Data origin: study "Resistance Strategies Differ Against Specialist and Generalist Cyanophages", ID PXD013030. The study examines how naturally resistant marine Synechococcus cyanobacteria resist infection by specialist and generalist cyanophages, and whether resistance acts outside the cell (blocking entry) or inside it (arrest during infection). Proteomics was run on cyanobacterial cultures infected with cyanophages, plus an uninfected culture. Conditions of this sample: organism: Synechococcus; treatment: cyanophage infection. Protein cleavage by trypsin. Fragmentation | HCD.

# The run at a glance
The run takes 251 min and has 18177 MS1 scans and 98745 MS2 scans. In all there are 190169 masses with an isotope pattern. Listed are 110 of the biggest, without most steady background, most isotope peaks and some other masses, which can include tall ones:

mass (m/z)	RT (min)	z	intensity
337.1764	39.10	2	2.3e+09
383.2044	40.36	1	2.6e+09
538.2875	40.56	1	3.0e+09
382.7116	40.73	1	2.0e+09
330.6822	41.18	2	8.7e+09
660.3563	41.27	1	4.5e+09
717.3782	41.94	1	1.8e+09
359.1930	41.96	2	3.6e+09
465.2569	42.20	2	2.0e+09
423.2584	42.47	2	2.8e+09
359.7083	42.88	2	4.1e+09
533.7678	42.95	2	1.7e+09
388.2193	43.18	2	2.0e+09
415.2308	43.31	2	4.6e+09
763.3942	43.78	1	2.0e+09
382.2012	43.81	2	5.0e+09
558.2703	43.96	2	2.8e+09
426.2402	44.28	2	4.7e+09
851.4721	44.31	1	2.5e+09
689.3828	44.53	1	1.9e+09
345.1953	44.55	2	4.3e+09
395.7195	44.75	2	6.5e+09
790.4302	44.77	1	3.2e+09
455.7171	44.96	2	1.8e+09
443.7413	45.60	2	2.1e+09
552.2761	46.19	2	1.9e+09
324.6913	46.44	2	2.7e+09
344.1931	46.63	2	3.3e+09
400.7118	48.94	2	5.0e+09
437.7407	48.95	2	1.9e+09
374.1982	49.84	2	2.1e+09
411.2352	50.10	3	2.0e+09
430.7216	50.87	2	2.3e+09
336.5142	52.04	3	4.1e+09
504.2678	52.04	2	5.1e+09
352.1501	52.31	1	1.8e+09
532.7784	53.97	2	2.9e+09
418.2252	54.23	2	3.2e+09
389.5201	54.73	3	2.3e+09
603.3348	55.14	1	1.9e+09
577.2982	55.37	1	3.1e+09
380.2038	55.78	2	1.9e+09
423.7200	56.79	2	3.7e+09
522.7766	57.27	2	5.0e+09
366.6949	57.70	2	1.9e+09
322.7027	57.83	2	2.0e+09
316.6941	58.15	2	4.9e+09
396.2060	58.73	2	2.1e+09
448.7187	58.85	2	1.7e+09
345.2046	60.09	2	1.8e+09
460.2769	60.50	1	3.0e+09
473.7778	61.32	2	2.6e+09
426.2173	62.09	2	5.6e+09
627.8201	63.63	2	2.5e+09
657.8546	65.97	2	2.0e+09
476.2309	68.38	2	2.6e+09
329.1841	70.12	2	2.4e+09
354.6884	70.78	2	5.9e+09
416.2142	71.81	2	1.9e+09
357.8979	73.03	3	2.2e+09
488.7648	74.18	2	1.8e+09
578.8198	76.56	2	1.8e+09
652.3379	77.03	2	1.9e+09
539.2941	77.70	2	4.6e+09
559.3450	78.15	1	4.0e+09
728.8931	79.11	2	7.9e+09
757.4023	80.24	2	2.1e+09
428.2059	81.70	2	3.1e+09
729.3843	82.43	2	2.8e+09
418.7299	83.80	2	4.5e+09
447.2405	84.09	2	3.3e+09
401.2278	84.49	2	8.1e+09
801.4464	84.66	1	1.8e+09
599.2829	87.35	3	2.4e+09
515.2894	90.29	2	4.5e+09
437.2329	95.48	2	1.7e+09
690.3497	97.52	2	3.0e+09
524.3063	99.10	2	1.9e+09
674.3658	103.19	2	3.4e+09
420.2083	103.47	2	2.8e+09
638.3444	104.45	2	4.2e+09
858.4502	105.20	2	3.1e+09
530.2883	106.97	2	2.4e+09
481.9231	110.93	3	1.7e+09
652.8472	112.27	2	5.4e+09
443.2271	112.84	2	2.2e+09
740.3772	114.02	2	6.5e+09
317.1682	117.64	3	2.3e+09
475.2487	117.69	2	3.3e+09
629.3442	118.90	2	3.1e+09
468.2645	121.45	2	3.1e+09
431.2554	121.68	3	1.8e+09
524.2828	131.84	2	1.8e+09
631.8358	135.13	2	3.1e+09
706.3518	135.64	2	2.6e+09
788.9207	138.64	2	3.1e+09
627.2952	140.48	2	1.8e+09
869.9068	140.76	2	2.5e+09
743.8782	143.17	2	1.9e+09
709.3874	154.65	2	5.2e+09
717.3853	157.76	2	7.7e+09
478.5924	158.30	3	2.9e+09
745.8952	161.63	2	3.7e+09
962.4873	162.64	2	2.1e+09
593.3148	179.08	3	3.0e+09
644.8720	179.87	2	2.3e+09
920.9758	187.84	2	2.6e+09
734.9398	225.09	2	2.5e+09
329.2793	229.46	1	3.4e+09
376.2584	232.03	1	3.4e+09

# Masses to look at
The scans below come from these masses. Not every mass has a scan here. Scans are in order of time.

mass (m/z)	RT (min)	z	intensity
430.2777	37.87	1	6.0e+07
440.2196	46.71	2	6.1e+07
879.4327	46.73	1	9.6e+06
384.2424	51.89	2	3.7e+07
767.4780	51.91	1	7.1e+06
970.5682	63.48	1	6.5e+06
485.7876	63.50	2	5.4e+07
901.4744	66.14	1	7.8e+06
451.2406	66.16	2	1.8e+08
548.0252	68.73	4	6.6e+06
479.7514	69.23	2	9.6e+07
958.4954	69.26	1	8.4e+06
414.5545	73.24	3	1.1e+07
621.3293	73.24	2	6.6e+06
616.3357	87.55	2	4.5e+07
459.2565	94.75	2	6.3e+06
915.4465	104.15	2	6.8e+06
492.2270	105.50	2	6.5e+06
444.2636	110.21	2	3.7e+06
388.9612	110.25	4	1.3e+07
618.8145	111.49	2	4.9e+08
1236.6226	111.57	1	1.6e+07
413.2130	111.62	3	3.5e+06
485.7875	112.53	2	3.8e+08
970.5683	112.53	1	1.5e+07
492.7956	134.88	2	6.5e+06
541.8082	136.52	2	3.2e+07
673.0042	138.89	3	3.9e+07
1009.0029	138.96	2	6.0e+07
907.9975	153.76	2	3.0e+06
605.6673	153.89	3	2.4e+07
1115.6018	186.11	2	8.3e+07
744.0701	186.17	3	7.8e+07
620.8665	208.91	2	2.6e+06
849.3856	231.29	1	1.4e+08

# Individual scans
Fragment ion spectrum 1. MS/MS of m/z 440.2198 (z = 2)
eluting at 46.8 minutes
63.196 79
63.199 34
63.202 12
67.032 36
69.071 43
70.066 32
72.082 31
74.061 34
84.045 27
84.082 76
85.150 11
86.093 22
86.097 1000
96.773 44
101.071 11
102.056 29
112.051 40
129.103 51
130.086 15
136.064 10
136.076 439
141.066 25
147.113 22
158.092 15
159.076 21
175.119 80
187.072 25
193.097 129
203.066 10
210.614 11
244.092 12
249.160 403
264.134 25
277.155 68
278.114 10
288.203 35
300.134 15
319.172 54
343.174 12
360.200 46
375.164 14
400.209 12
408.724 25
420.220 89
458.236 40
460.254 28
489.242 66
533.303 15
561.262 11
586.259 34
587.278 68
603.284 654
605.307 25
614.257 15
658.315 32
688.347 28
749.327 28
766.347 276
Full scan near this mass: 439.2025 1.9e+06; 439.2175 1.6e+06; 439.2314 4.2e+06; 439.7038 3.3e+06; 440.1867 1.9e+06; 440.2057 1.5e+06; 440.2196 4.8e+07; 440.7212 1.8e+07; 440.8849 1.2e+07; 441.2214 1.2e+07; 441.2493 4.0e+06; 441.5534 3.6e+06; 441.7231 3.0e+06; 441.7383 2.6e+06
Peak labels: L/I immonium at 86.10; y5 at 603.28; Y immonium at 136.08; a2 at 249.16; y6 at 766.35; y1 at 175.12; b2 at 277.16; y4 at 489.24; y3 at 360.20; y5-NH3 at 586.26; E immonium at 102.06; y6-NH3 at 749.33; E-H2O immonium at 84.05; y1-NH3 at 158.09; y6-NH3^2 at 375.16; y3-NH3 at 343.17; int(NE) at 244.09; int(YN) at 278.11
Likeliest peptide: IYNENAR
Confidence: 99%

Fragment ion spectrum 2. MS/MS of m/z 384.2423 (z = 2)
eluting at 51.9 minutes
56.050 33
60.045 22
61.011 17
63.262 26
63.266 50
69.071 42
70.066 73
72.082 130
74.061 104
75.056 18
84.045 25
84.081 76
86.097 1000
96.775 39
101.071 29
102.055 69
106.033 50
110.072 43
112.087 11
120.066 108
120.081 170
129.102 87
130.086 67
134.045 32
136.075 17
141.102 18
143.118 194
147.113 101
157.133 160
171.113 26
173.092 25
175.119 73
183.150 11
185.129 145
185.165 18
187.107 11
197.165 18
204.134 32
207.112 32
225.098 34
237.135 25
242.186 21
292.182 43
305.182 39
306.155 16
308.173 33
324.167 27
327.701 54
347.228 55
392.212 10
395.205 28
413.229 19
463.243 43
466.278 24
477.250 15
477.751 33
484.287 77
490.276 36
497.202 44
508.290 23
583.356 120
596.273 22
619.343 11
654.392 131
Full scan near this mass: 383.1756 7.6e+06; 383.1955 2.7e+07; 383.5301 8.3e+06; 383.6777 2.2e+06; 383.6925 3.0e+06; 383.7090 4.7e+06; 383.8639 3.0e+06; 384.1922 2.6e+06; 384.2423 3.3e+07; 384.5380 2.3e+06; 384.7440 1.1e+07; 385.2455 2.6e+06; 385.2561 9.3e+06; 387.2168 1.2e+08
Peak labels: L/I immonium at 86.10; int(AV-CO) at 143.12; a2 at 157.13; b2 at 185.13; y6 at 654.39; V immonium at 72.08; y5 at 583.36; y1 at 147.11; y1-H2O at 129.10; y4 at 484.29; K-NH3 immonium at 84.08; y1-NH3 at 130.09; y3 at 347.23; y6^2 at 327.70; H immonium at 110.07; y5^2 at 292.18; b5-H2O at 490.28; int(HS) at 225.10; int(AVH) at 308.17; int(AVHS) at 395.21; int(VHS) at 324.17; int(AV) at 171.11; int(VH) at 237.14; y4-H2O at 466.28; b5 at 508.29; S immonium at 60.05; y2-H2O at 242.19; int(VHS-H2O) at 306.16
Likeliest peptide: IAVHSLK
Confidence: 85%
Next best: LAVHSLK (15%)

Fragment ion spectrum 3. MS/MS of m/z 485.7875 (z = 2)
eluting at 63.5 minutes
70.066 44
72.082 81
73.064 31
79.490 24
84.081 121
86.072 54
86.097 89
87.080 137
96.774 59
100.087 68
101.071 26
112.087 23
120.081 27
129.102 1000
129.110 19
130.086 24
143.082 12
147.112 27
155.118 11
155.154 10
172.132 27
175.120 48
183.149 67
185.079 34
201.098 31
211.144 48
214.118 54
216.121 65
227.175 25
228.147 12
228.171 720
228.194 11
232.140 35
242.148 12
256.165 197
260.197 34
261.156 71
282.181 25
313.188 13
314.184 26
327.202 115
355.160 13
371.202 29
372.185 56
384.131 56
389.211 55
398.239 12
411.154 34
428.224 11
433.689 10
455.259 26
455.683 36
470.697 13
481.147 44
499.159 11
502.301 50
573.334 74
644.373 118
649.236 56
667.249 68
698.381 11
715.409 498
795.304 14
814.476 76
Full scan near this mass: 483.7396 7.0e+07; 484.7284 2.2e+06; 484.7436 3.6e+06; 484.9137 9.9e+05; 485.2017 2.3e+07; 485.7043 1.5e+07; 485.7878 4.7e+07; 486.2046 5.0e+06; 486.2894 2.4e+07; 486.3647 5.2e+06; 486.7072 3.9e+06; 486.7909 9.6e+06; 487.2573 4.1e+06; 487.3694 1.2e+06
Peak labels: a1 at 129.10; a2 at 228.17; y7 at 715.41; b2 at 256.17; K-NH3 immonium at 84.08; y6 at 644.37; b3 at 327.20; L/I immonium at 86.10; V immonium at 72.08; y8 at 814.48; y5 at 573.33; y2 at 261.16; y3-NH3 at 372.19; y3 at 389.21; int(AAA) at 214.12; y4 at 502.30; y3-H2O at 371.20; y1 at 147.11; Q immonium at 101.07; y1-NH3 at 130.09; int(ALQ) at 313.19; int(AA) at 143.08; b4 at 398.24; int(LQ) at 242.15; y7-NH3 at 698.38
Likeliest peptide: (cam)-VVAAALQNK
Confidence: 85%
Next best: another sequence or form (15%)

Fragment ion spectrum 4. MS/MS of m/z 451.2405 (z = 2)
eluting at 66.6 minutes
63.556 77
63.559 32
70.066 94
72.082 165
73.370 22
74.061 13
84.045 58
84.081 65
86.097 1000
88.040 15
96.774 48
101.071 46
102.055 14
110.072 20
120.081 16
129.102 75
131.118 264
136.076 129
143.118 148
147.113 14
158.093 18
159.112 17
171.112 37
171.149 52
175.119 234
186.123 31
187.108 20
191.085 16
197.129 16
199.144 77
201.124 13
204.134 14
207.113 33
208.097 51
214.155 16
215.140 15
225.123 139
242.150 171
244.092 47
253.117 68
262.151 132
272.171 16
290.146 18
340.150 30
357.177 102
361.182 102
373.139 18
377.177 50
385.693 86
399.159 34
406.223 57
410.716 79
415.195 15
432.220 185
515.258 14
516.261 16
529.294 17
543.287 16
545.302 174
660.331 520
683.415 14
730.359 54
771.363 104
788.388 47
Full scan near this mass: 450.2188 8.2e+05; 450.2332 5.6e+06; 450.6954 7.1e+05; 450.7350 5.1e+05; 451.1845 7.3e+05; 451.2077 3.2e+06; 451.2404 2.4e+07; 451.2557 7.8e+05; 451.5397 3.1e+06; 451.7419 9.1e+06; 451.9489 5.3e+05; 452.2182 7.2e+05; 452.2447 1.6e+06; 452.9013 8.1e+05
Peak labels: L/I immonium at 86.10; y6 at 660.33; y1 at 175.12; y4 at 432.22; y5 at 545.30; b2 at 242.15; b2-NH3 at 225.12; y7-NH3 at 771.36; y3 at 361.18; b3 at 357.18; y7-H2O^2 at 385.69; Q-NH3 immonium at 84.05; int(QD) at 244.09; y7 at 788.39; Q immonium at 101.07; b3-NH3 at 340.15; y1-NH3 at 158.09; y2 at 290.15; a2 at 214.16; y4-NH3 at 415.20; D immonium at 88.04
Likeliest peptide: LQDLAADR
Confidence: 99%

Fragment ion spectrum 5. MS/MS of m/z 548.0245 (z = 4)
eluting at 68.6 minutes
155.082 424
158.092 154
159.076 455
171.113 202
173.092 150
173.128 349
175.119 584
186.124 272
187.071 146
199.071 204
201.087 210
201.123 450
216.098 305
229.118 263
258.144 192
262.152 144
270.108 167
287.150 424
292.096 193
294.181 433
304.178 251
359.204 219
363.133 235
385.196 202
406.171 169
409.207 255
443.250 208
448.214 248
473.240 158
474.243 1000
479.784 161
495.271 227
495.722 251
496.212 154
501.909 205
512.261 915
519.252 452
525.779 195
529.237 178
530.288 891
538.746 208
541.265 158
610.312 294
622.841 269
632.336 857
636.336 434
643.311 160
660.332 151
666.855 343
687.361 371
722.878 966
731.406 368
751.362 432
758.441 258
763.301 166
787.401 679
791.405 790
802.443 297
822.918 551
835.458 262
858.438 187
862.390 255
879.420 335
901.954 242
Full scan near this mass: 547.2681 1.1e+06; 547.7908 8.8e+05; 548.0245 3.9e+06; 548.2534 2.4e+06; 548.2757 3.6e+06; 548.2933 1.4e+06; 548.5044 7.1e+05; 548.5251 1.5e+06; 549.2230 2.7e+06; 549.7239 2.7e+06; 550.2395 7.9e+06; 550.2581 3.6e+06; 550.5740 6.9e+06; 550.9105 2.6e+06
Peak labels: y13^2 at 722.88; y14^2 at 787.40; y1 at 175.12; y15^2 at 822.92; b2 at 159.08; y12^2 at 687.36; y11^2 at 622.84; y17^2 at 901.95; y3 at 359.20; b3 at 258.14; y16^2 at 858.44; b19^3 at 643.31; y1-NH3 at 158.09; y2 at 262.15
Likeliest peptide: SAVESAAEAETRPSTSAK(cam)PSR
Confidence: 60%
Next best: another sequence or form (40%)

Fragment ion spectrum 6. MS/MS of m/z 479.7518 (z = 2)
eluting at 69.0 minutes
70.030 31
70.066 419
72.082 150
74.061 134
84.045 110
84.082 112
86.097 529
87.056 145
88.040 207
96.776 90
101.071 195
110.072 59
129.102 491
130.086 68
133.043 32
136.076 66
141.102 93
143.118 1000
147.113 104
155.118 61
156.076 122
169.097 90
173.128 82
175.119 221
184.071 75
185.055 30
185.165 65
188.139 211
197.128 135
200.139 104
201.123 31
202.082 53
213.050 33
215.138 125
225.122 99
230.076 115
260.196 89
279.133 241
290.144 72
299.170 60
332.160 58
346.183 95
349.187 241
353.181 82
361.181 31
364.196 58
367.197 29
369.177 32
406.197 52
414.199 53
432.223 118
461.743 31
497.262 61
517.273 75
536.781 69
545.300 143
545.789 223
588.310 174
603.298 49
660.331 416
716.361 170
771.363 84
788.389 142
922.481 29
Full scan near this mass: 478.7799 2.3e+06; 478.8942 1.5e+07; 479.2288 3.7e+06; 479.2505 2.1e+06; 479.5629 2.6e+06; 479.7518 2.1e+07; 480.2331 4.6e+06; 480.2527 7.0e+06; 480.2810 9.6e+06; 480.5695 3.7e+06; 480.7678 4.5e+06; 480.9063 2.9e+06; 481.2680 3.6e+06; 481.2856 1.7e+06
Against scan 4, the neutral mass is about 57.02 Da heavier. The peaks in common include scan 4's y1, y2, y3, y4, y5, y6 and y7. Shifted by that mass: scan 4's b2 to 299.17, b3 to 414.20.
Peak labels: a1 at 143.12; L/I immonium at 86.10; y6 at 660.33; y1 at 175.12; D immonium at 88.04; Q immonium at 101.07; y5 at 545.30; y7 at 788.39; y4 at 432.22; Q-NH3 immonium at 84.05; y7-NH3 at 771.36; y2 at 290.14; b2 at 299.17; b3 at 414.20; y3 at 361.18
Likeliest peptide: (cam)-LQDLAADR
Confidence: 90%

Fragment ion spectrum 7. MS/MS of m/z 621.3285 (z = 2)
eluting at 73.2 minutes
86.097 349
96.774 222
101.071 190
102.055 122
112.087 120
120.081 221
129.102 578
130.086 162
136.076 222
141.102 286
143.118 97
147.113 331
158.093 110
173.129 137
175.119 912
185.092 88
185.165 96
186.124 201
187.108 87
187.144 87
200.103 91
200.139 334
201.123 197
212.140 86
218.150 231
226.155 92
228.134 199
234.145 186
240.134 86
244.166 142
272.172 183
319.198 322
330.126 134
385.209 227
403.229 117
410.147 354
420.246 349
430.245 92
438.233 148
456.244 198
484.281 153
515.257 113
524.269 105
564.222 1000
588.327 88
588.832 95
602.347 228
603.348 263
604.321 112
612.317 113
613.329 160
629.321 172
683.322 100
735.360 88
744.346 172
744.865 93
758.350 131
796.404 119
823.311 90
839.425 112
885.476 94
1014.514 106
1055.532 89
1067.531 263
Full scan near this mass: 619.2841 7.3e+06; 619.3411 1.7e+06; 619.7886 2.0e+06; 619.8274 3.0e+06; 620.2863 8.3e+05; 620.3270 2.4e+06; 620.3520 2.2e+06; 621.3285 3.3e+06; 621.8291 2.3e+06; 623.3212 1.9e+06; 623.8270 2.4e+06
Peak labels: y1 at 175.12; L/I immonium at 86.10; b9 at 1067.53; y5 at 629.32; b5 at 613.33; b4 at 484.28; E immonium at 102.06; R-NH3 immonium at 112.09; y3 at 403.23; prec-H2O^2 at 612.32; y8^2 at 515.26; b7 at 839.43; y1-NH3 at 158.09; a2 at 185.17
Likeliest peptide: VLRDEPELDR
Confidence: 98%

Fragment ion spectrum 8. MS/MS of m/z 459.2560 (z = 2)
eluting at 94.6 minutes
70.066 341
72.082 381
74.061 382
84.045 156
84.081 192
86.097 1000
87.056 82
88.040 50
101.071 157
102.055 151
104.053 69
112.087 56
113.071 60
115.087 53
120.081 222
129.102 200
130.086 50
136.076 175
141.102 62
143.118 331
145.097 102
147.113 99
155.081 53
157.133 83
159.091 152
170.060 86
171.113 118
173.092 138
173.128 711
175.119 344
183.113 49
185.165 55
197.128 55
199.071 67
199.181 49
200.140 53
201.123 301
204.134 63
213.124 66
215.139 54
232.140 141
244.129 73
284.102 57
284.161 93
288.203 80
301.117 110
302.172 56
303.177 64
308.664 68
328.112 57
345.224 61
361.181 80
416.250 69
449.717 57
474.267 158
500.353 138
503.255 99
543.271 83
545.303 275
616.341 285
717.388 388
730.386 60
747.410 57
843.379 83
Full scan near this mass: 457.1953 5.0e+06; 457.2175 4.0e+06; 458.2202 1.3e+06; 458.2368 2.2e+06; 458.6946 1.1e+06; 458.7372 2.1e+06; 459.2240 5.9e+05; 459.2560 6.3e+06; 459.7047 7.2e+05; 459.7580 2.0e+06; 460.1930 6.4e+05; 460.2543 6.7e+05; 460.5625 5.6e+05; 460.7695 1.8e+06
Peak labels: L/I immonium at 86.10; a2 at 173.13; y7 at 717.39; T immonium at 74.06; y1 at 175.12; b2 at 201.12; y6 at 616.34; y5 at 545.30; y4 at 474.27; E-H2O immonium at 84.05; E immonium at 102.06; y2 at 232.14; int(TA) at 173.09; int(TA-CO) at 145.10; b3-H2O at 284.16; y3 at 361.18; int(TAA) at 244.13; b3 at 302.17; R-NH3 immonium at 112.09; int(LT-H2O) at 197.13; int(LT) at 215.14; int(TA-H2O) at 155.08; b2-H2O at 183.11
Likeliest peptide: SLTAAIEGR
Confidence: 99%

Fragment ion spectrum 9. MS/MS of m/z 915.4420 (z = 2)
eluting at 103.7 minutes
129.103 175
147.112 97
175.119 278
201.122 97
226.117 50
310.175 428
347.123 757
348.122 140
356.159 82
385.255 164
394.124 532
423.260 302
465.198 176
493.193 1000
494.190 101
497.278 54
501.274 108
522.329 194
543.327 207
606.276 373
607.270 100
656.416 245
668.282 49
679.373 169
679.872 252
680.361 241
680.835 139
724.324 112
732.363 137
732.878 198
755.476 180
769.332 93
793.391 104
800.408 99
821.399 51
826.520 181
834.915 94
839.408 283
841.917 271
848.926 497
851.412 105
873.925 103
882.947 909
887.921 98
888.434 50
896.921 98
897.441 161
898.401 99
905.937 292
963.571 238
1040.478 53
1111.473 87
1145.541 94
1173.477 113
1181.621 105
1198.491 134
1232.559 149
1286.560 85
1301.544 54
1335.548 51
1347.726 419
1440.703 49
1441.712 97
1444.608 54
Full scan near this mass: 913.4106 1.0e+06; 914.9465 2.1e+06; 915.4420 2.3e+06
Peak labels: b10-H2O^2 at 493.19; prec-CH4SO^2 at 882.95; y16-H2O^2 at 848.93; prec-H2O^2 at 905.94; y1 at 175.12; y6 at 656.42; y9 at 963.57; y5 at 543.33; y8 at 826.52; y7 at 755.48; y3 at 385.26; int(EAM(ox)) at 348.12; b12 at 1173.48; y15^2 at 793.39; b13 at 1286.56
Likeliest peptide: GGESSTEAM(ox)HAVLGTPLR as its M+1 isotope
Confidence: 75%
Next best: another sequence or form (25%)

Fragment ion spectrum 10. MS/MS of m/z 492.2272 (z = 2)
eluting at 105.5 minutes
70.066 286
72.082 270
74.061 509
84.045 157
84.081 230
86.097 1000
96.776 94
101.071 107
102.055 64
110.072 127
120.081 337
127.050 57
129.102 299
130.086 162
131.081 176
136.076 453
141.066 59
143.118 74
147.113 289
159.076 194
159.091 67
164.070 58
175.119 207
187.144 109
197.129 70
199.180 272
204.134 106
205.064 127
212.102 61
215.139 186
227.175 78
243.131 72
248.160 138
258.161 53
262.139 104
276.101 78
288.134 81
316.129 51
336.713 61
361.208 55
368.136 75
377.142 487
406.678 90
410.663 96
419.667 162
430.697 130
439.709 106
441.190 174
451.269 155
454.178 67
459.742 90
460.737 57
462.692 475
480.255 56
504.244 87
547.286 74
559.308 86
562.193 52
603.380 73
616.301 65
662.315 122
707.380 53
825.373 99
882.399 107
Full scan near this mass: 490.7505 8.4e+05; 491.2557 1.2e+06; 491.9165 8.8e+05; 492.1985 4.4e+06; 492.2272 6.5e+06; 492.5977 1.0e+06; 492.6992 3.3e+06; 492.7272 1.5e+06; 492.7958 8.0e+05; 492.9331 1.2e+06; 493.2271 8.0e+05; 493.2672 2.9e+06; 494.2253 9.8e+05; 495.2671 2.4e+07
Peak labels: a1 at 74.06; Y immonium at 136.08; y1-H2O at 129.10; y1 at 147.11; V immonium at 72.08; K-NH3 immonium at 84.08; b2 at 159.08; a2 at 131.08; y1-NH3 at 130.09; y5 at 662.32; y7 at 882.40; y2 at 262.14; y6 at 825.37; y4 at 547.29; W immonium at 159.09; b2-H2O at 141.07; y3 at 361.21
Likeliest peptide: TGYDWVDK
Confidence: 99%

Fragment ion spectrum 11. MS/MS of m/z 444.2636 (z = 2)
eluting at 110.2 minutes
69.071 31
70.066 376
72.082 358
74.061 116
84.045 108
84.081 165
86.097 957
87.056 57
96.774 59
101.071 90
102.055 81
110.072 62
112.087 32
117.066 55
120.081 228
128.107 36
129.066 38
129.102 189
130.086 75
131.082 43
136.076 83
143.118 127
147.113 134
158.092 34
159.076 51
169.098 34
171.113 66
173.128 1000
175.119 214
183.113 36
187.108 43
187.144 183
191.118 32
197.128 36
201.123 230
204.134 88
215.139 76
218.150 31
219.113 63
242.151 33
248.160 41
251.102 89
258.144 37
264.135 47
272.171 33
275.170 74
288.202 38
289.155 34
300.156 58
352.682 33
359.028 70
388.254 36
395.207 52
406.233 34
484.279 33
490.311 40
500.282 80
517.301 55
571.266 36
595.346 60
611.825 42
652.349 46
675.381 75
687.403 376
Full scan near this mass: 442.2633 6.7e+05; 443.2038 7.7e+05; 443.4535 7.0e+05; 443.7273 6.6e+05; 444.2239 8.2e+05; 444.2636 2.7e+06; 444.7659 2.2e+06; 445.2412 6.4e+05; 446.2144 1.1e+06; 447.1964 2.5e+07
Peak labels: a2 at 173.13; L/I immonium at 86.10; y7 at 687.40; b2 at 201.12; y1-H2O at 129.10; K-NH3 immonium at 84.08; y1 at 147.11; int(IG-CO) at 143.12; E-H2O immonium at 84.05; int(AG-CO) at 101.07; y2 at 204.13; E immonium at 102.06; y1-NH3 at 130.09; y3 at 275.17; int(IG) at 171.11; b6-H2O at 595.35; int(GIE) at 300.16; y5 at 517.30; y2-NH3 at 187.11; int(AG) at 129.07; b3 at 258.14; y4 at 388.25; b2-H2O at 183.11; int(LAG) at 242.15
Likeliest peptide: SIGIELAGK
Confidence: 99%

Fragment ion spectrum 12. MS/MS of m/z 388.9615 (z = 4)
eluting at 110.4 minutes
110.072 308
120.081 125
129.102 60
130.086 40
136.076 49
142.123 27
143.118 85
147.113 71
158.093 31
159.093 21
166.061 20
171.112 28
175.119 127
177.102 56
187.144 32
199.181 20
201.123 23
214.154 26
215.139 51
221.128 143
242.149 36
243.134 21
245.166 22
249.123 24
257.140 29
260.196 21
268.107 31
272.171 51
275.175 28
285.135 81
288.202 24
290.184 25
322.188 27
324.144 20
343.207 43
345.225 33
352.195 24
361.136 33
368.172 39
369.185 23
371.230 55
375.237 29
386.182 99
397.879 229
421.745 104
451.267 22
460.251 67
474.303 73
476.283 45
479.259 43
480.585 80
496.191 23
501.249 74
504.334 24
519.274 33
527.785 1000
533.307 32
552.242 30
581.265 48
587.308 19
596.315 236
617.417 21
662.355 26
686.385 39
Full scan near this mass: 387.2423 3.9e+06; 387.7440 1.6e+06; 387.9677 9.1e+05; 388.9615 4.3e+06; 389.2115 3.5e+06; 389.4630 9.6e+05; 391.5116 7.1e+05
Peak labels: y9^2 at 527.79; H immonium at 110.07; b5 at 596.32; y10^3 at 397.88; int(TF-CO) at 221.13; y1 at 175.12; F immonium at 120.08; y7^2 at 421.75; int(TFH) at 386.18; int(FH) at 285.14; y12^3 at 480.59; y4 at 474.30; b2 at 215.14; int(PDRPD) at 581.27; y8^2 at 479.26; int(TFH-H2O) at 368.17; y6 at 686.39; y9-NH3^2 at 519.27; a2 at 187.14; y1-NH3 at 158.09; int(FH-CO) at 257.14; y3 at 375.24; y9^3 at 352.20; int(TF) at 249.12; int(LS) at 201.12; y10-H2O^2 at 587.31
Likeliest peptide: ITFHPDRPDVLSR
Confidence: 99%

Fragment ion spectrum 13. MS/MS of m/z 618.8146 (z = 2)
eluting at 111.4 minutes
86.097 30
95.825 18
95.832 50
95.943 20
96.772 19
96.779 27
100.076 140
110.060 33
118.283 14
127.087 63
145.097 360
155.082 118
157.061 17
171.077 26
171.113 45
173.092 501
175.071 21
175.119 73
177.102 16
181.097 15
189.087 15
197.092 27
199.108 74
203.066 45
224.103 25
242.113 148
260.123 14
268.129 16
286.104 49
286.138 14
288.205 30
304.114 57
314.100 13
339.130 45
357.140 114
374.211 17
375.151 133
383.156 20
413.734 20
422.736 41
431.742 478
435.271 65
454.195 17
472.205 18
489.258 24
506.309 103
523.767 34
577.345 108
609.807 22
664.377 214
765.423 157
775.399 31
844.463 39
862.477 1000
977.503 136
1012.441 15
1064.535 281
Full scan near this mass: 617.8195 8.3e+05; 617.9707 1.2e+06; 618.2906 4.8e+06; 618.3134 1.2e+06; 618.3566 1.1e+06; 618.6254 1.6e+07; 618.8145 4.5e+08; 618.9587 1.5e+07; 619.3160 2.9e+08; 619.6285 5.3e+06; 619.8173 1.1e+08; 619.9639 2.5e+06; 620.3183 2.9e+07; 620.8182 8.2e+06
Peak labels: y8 at 862.48; b2 at 173.09; y8^2 at 431.74; a2 at 145.10; y10 at 1064.54; y6 at 664.38; y7 at 765.42; b3-H2O at 242.11; y9 at 977.50; b4 at 375.15; b2-H2O at 155.08; b4-H2O at 357.14; y5 at 577.35; y4 at 506.31; int(PT) at 199.11; y1 at 175.12; y3 at 435.27; int(TSD) at 304.11; int(TSD-H2O) at 286.10; int(SD) at 203.07; int(PT-CO) at 171.11; y8-H2O^2 at 422.74; y8-H2O at 844.46; y10-H2O^2 at 523.77; y2 at 288.21; L/I immonium at 86.10; int(TS-H2O) at 171.08; y9^2 at 489.26; prec-H2O^2 at 609.81; int(SD-CO) at 175.07; b5 at 472.21; b5-H2O at 454.20; y7-H2O^2 at 374.21; int(PTS-H2O) at 268.13; int(PT-H2O) at 181.10; int(TS) at 189.09; b3 at 260.12; int(PTS) at 286.14
Likeliest peptide: ATSDPTSAAFLR
Confidence: 99%

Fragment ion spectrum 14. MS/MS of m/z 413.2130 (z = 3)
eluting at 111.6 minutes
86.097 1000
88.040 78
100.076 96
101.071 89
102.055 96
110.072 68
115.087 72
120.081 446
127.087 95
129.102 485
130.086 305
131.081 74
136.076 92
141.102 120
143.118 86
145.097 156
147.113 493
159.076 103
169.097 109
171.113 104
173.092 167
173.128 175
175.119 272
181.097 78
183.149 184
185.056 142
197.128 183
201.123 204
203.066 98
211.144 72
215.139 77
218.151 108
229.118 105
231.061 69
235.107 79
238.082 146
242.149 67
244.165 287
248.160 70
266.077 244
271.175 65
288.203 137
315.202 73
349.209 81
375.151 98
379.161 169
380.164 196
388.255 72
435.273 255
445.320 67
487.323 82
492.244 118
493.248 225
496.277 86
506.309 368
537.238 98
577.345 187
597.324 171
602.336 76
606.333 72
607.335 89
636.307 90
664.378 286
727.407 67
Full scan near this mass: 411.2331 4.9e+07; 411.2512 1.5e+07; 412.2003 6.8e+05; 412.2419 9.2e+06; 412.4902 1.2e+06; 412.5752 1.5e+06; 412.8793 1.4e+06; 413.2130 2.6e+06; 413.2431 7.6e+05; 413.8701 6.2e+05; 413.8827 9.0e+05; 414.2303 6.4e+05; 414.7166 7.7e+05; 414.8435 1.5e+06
Peak labels: L/I immonium at 86.10; F immonium at 120.08; y4 at 506.31; y6 at 664.38; y1 at 175.12; y3 at 435.27; y5 at 577.35; b2 at 173.09; a2 at 145.10; y2 at 288.20; b4 at 375.15; D immonium at 88.04; y2-NH3 at 271.18
Likeliest peptide: ATSDPTSAAFLR as its M+1 isotope
Confidence: 99%

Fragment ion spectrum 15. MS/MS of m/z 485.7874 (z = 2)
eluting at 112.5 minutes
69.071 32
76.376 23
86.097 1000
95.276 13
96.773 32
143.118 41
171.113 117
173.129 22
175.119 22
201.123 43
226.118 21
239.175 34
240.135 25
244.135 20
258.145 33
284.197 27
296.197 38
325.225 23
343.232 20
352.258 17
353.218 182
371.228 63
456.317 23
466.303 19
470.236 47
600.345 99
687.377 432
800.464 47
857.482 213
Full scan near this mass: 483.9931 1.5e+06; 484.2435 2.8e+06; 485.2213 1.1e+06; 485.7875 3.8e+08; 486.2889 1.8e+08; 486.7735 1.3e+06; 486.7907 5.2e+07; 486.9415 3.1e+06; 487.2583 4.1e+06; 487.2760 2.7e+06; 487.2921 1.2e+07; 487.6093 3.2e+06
Peak labels: L/I immonium at 86.10; y6 at 687.38; y8 at 857.48; b4-H2O at 353.22; b2 at 171.11; y5 at 600.35; b4 at 371.23; y4-NH3 at 470.24; y7 at 800.46; int(IS) at 201.12; a2 at 143.12; int(GIS) at 258.15; b3 at 284.20; int(GIS-H2O) at 240.14; y1 at 175.12; int(IS-CO) at 173.13; int(PQ) at 226.12; a4 at 343.23; y4^2 at 244.14; b5-H2O at 466.30
Likeliest peptide: IGISIPQSR
Confidence: 99%

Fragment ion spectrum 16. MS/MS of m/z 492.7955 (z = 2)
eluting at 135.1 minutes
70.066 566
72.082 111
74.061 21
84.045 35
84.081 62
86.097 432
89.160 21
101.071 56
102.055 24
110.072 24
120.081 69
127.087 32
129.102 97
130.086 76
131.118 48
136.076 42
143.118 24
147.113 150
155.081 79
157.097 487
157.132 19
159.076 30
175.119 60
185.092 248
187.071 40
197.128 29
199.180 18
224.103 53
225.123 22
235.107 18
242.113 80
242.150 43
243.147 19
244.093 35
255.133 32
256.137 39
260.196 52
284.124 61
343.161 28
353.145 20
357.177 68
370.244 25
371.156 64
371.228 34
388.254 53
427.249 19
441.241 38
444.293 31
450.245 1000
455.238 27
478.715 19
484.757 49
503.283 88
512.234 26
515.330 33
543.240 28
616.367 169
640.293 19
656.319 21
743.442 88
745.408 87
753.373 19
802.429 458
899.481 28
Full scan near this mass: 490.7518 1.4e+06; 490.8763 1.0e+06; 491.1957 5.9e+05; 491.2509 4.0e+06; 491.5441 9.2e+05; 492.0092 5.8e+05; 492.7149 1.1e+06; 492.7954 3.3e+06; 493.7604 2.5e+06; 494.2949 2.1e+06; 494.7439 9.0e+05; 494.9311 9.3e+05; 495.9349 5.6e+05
Peak labels: L/I immonium at 86.10; V immonium at 72.08; y7 at 743.44; b3 at 357.18; y1 at 175.12; Q immonium at 101.07; b2 at 242.15; Q-NH3 immonium at 84.05; y5 at 515.33; y4 at 444.29; y3-NH3 at 370.24; b2-NH3 at 225.12; y8-H2O^2 at 427.25
Likeliest peptide: LQDLAGVLR
Confidence: 98%

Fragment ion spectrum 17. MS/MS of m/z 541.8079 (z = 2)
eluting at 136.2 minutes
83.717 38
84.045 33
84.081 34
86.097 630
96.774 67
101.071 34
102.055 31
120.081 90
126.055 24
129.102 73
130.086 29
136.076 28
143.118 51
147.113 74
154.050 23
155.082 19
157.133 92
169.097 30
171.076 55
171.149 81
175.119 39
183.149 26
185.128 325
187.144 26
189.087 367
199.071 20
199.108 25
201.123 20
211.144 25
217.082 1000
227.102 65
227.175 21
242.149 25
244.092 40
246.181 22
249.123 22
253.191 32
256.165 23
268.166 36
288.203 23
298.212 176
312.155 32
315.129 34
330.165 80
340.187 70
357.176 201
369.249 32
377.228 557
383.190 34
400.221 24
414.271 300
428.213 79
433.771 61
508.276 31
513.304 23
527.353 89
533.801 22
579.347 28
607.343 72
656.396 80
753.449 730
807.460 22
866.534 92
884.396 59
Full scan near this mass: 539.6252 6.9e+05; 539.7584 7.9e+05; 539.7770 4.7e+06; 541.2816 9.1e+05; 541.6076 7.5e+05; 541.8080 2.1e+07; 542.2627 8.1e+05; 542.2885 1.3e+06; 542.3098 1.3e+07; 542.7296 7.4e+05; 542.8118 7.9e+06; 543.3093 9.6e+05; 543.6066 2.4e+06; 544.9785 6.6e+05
Peak labels: b2 at 217.08; y7 at 753.45; L/I immonium at 86.10; y7^2 at 377.23; a2 at 189.09; y4 at 414.27; y8 at 866.53; y5 at 527.35; y6 at 656.40; b3 at 330.17; y1 at 147.11; y1-H2O at 129.10; int(PELPAV) at 607.34; int(ELP) at 340.19; int(PE) at 227.10; y8^2 at 433.77; int(PAV) at 268.17; K-NH3 immonium at 84.08; E-H2O immonium at 84.05; b3-H2O at 312.16; E immonium at 102.06; int(PELPA) at 508.28; int(PA) at 169.10; y1-NH3 at 130.09; int(LP-CO) at 183.15; int(LP) at 211.14; int(PE-CO) at 199.11; y2 at 246.18; b2-H2O at 199.07
Likeliest peptide: SELPELPAVK
Confidence: 99%

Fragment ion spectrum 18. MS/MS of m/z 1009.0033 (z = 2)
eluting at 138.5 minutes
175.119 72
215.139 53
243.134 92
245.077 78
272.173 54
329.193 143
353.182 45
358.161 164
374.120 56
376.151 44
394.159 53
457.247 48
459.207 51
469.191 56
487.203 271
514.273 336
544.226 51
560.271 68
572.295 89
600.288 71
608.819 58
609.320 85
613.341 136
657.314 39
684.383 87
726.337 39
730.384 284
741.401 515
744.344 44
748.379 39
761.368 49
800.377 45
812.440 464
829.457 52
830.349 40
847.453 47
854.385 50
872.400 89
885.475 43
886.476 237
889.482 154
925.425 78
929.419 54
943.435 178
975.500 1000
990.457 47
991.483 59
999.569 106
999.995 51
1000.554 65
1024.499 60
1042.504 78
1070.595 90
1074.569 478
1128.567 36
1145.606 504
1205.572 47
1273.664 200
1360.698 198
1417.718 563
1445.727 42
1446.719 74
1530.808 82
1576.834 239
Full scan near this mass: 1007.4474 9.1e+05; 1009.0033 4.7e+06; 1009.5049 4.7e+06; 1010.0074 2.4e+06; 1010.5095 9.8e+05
Peak labels: y10 at 975.50; y15 at 1417.72; y8 at 741.40; y12 at 1145.61; y11 at 1074.57; y9 at 812.44; y5 at 514.27; b4 at 487.20; y13 at 1273.66; y14 at 1360.70; b9 at 943.44; b3 at 358.16; y3 at 329.19; y6 at 613.34; b2 at 243.13; b8 at 872.40; a5 at 572.30; y7 at 684.38; y16 at 1530.81; b10 at 1042.50; b9-H2O at 925.43; int(ED) at 245.08; y1 at 175.12; b5 at 600.29; b10-H2O at 1024.50; int(EDE) at 374.12; b4-H2O at 469.19; y2 at 272.17; a2 at 215.14; prec-H2O^2 at 1000.00; a4 at 459.21; b8-H2O at 854.39; y4 at 457.25; b11 at 1205.57; b7 at 744.34; b7-H2O at 726.34; b6 at 657.31
Likeliest peptide: IEDELGSQAVYAGAVGQGPR
Confidence: 99%

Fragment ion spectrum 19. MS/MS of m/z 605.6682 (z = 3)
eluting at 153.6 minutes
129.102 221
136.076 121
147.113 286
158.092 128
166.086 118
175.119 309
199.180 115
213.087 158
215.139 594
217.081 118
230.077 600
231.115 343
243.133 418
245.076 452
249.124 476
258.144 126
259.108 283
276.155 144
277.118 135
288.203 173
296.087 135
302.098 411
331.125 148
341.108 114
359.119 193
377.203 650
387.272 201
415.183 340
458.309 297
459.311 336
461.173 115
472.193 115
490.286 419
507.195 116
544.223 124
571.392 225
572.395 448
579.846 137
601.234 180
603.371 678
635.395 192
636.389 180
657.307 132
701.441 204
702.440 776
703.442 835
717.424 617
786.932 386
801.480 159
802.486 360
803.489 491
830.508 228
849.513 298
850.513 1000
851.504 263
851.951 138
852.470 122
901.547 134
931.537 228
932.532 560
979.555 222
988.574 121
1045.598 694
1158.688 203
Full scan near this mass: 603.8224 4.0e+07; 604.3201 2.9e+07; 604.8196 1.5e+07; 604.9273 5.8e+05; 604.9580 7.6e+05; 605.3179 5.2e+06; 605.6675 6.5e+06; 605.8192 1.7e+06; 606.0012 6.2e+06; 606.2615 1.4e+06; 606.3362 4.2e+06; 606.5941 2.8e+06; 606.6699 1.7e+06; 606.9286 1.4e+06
Peak labels: y12 at 1045.60; y8 at 717.42; a2 at 215.14; b2 at 243.13; int(EDG) at 302.10; y17^2 at 786.93; b4 at 415.18; y1 at 147.11; y9 at 830.51; y1-H2O at 129.10; y13 at 1158.69; y14^2 at 636.39; y13^2 at 579.85; y10 at 901.55; b6 at 657.31; int(IGS) at 258.14; b5 at 544.22; y11 at 988.57
Likeliest peptide: IEDGELIGSALGSAGGLKK
Confidence: 99%

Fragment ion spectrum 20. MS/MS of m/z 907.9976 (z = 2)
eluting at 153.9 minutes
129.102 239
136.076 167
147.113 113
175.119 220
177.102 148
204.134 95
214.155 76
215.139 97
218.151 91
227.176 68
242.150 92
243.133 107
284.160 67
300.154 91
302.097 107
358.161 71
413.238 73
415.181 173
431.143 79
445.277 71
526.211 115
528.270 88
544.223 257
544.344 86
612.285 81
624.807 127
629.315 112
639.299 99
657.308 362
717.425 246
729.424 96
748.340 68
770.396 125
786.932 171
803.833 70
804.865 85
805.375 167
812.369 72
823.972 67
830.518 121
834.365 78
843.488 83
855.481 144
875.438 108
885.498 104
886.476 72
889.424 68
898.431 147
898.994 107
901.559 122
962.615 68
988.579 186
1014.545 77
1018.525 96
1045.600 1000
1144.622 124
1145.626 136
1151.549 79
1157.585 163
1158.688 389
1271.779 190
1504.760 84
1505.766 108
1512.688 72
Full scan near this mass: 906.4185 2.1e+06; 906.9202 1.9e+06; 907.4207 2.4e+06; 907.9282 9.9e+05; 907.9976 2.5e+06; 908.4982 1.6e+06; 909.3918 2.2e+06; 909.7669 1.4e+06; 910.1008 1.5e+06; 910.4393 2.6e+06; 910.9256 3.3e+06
The same neutral mass as scan 19, at another charge and at about the same time. The peaks in common include scan 19's y1, y8, y9, y10, y11, y12, y13 and y17^2.
Peak labels: y12 at 1045.60; y13 at 1158.69; b6 at 657.31; b5 at 544.22; y8 at 717.43; y1-H2O at 129.10; y14 at 1271.78; y11 at 988.58; b4 at 415.18; y17^2 at 786.93; b7 at 770.40; y10 at 901.56; y9 at 830.52; b5-H2O at 526.21; y1 at 147.11; a6 at 629.32; b2 at 243.13; int(EDG) at 302.10; prec-H2O^2 at 898.99; b6-H2O at 639.30; a2 at 215.14; y16^2 at 729.42; int(ALG) at 242.15; int(GEL) at 300.15; int(EDGE) at 431.14; int(GELI) at 413.24; b3 at 358.16; int(LI) at 227.18
Likeliest peptide: IEDGELIGSALGSAGGLKK
Confidence: 99%

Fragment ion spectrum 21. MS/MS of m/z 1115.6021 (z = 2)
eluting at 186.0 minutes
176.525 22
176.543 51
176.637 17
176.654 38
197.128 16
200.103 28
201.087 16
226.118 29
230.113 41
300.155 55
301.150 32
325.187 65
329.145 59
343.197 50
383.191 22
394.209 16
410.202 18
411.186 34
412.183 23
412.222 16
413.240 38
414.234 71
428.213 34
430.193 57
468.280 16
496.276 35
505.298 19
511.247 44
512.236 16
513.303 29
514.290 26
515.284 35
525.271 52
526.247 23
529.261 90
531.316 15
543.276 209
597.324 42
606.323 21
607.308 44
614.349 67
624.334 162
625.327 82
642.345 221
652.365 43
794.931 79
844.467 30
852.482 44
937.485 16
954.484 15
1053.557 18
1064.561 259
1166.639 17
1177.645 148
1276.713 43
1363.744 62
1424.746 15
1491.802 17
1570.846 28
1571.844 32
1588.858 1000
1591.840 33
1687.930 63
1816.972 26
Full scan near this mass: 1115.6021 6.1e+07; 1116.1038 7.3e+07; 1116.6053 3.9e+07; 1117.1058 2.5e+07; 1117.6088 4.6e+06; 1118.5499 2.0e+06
Peak labels: y15 at 1588.86; y10 at 1064.56; b6 at 642.35; b5 at 543.28; b6-H2O at 624.33; y11 at 1177.65; y15^2 at 794.93; b4 at 414.23; a6 at 614.35; b3-H2O at 325.19; y16 at 1687.93; y13 at 1363.74; int(QAE) at 329.15; int(TQAE) at 430.19; int(AEV) at 300.16; b5-H2O at 525.27; b3 at 343.20; y8 at 852.48; y6 at 652.37; y12 at 1276.71; int(TQ) at 230.11; a5 at 515.28; int(QAEV) at 428.21; y15-H2O+i at 1571.84; int(TQA) at 301.15; y16^2 at 844.47; int(PQ) at 226.12; y15-H2O at 1570.85; int(QA) at 200.10; y17 at 1816.97; b5-NH3 at 526.25; y5 at 505.30; b10 at 1053.56; y14 at 1491.80; b11 at 1166.64; b2-H2O at 197.13; int(AE) at 201.09; int(VPQS) at 412.22; b9 at 954.48
Likeliest peptide: LTQAEVPQSVLPDTVFTASVK
Confidence: 99%

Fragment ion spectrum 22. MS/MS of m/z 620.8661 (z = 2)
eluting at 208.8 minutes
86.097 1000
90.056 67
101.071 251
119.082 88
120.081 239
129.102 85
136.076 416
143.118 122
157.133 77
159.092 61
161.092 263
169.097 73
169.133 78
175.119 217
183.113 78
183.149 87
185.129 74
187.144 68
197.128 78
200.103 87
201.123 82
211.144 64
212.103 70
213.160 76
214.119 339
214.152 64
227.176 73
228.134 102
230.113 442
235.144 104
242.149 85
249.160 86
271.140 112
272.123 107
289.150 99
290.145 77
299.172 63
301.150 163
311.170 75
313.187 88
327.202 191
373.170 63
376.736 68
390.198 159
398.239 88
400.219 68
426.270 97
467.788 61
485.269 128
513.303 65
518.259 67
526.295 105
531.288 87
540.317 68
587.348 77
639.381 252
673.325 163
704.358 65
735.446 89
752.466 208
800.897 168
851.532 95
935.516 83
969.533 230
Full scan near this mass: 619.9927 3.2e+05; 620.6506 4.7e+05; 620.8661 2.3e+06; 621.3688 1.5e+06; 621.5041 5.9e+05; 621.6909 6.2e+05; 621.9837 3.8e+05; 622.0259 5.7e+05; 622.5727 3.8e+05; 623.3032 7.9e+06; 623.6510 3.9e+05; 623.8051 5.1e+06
Peak labels: L/I immonium at 86.10; b2 at 214.12; y2 at 161.09; b6 at 639.38; Q immonium at 101.07; b7 at 752.47; b3 at 327.20; int(TQA) at 301.15; y4 at 390.20; y3-H2O at 271.14; y3-NH3 at 272.12; b5 at 526.30; y3 at 289.15; int(LAQI) at 426.27; b8 at 851.53; b7-NH3 at 735.45; int(LAQ) at 313.19; b4 at 398.24; int(VTQA) at 400.22; y1 at 90.06; int(NLA) at 299.17; y4-NH3 at 373.17
Likeliest peptide: VNLAQILVTQAA
Confidence: 99%

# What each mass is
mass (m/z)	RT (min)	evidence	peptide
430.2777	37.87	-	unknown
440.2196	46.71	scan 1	IYNENAR
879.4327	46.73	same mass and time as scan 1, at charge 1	IYNENAR
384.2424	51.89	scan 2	IAVHSLK
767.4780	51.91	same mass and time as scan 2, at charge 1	IAVHSLK
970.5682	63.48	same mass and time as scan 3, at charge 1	(cam)-VVAAALQNK
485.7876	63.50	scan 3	(cam)-VVAAALQNK
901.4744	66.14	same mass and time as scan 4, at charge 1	LQDLAADR
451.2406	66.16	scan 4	LQDLAADR
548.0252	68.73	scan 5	SAVESAAEAETRPSTSAK(cam)PSR (uncertain)
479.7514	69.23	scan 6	(cam)-LQDLAADR
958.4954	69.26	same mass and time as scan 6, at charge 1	(cam)-LQDLAADR
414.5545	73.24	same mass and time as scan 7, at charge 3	VLRDEPELDR
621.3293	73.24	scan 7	VLRDEPELDR
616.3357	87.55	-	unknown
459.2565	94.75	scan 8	SLTAAIEGR
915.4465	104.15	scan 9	GGESSTEAM(ox)HAVLGTPLR as its M+1 isotope (uncertain)
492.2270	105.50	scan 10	TGYDWVDK
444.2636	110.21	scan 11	SIGIELAGK
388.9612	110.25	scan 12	ITFHPDRPDVLSR
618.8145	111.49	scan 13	ATSDPTSAAFLR
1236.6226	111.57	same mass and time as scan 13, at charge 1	ATSDPTSAAFLR
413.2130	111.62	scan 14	ATSDPTSAAFLR as its M+1 isotope
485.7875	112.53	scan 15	IGISIPQSR
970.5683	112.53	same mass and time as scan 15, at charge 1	IGISIPQSR
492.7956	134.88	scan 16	LQDLAGVLR
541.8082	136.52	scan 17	SELPELPAVK
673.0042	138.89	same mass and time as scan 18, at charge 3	IEDELGSQAVYAGAVGQGPR
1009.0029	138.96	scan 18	IEDELGSQAVYAGAVGQGPR
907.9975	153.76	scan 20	IEDGELIGSALGSAGGLKK
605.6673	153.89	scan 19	IEDGELIGSALGSAGGLKK
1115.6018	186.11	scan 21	LTQAEVPQSVLPDTVFTASVK
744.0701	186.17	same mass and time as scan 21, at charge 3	LTQAEVPQSVLPDTVFTASVK
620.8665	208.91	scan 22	VNLAQILVTQAA
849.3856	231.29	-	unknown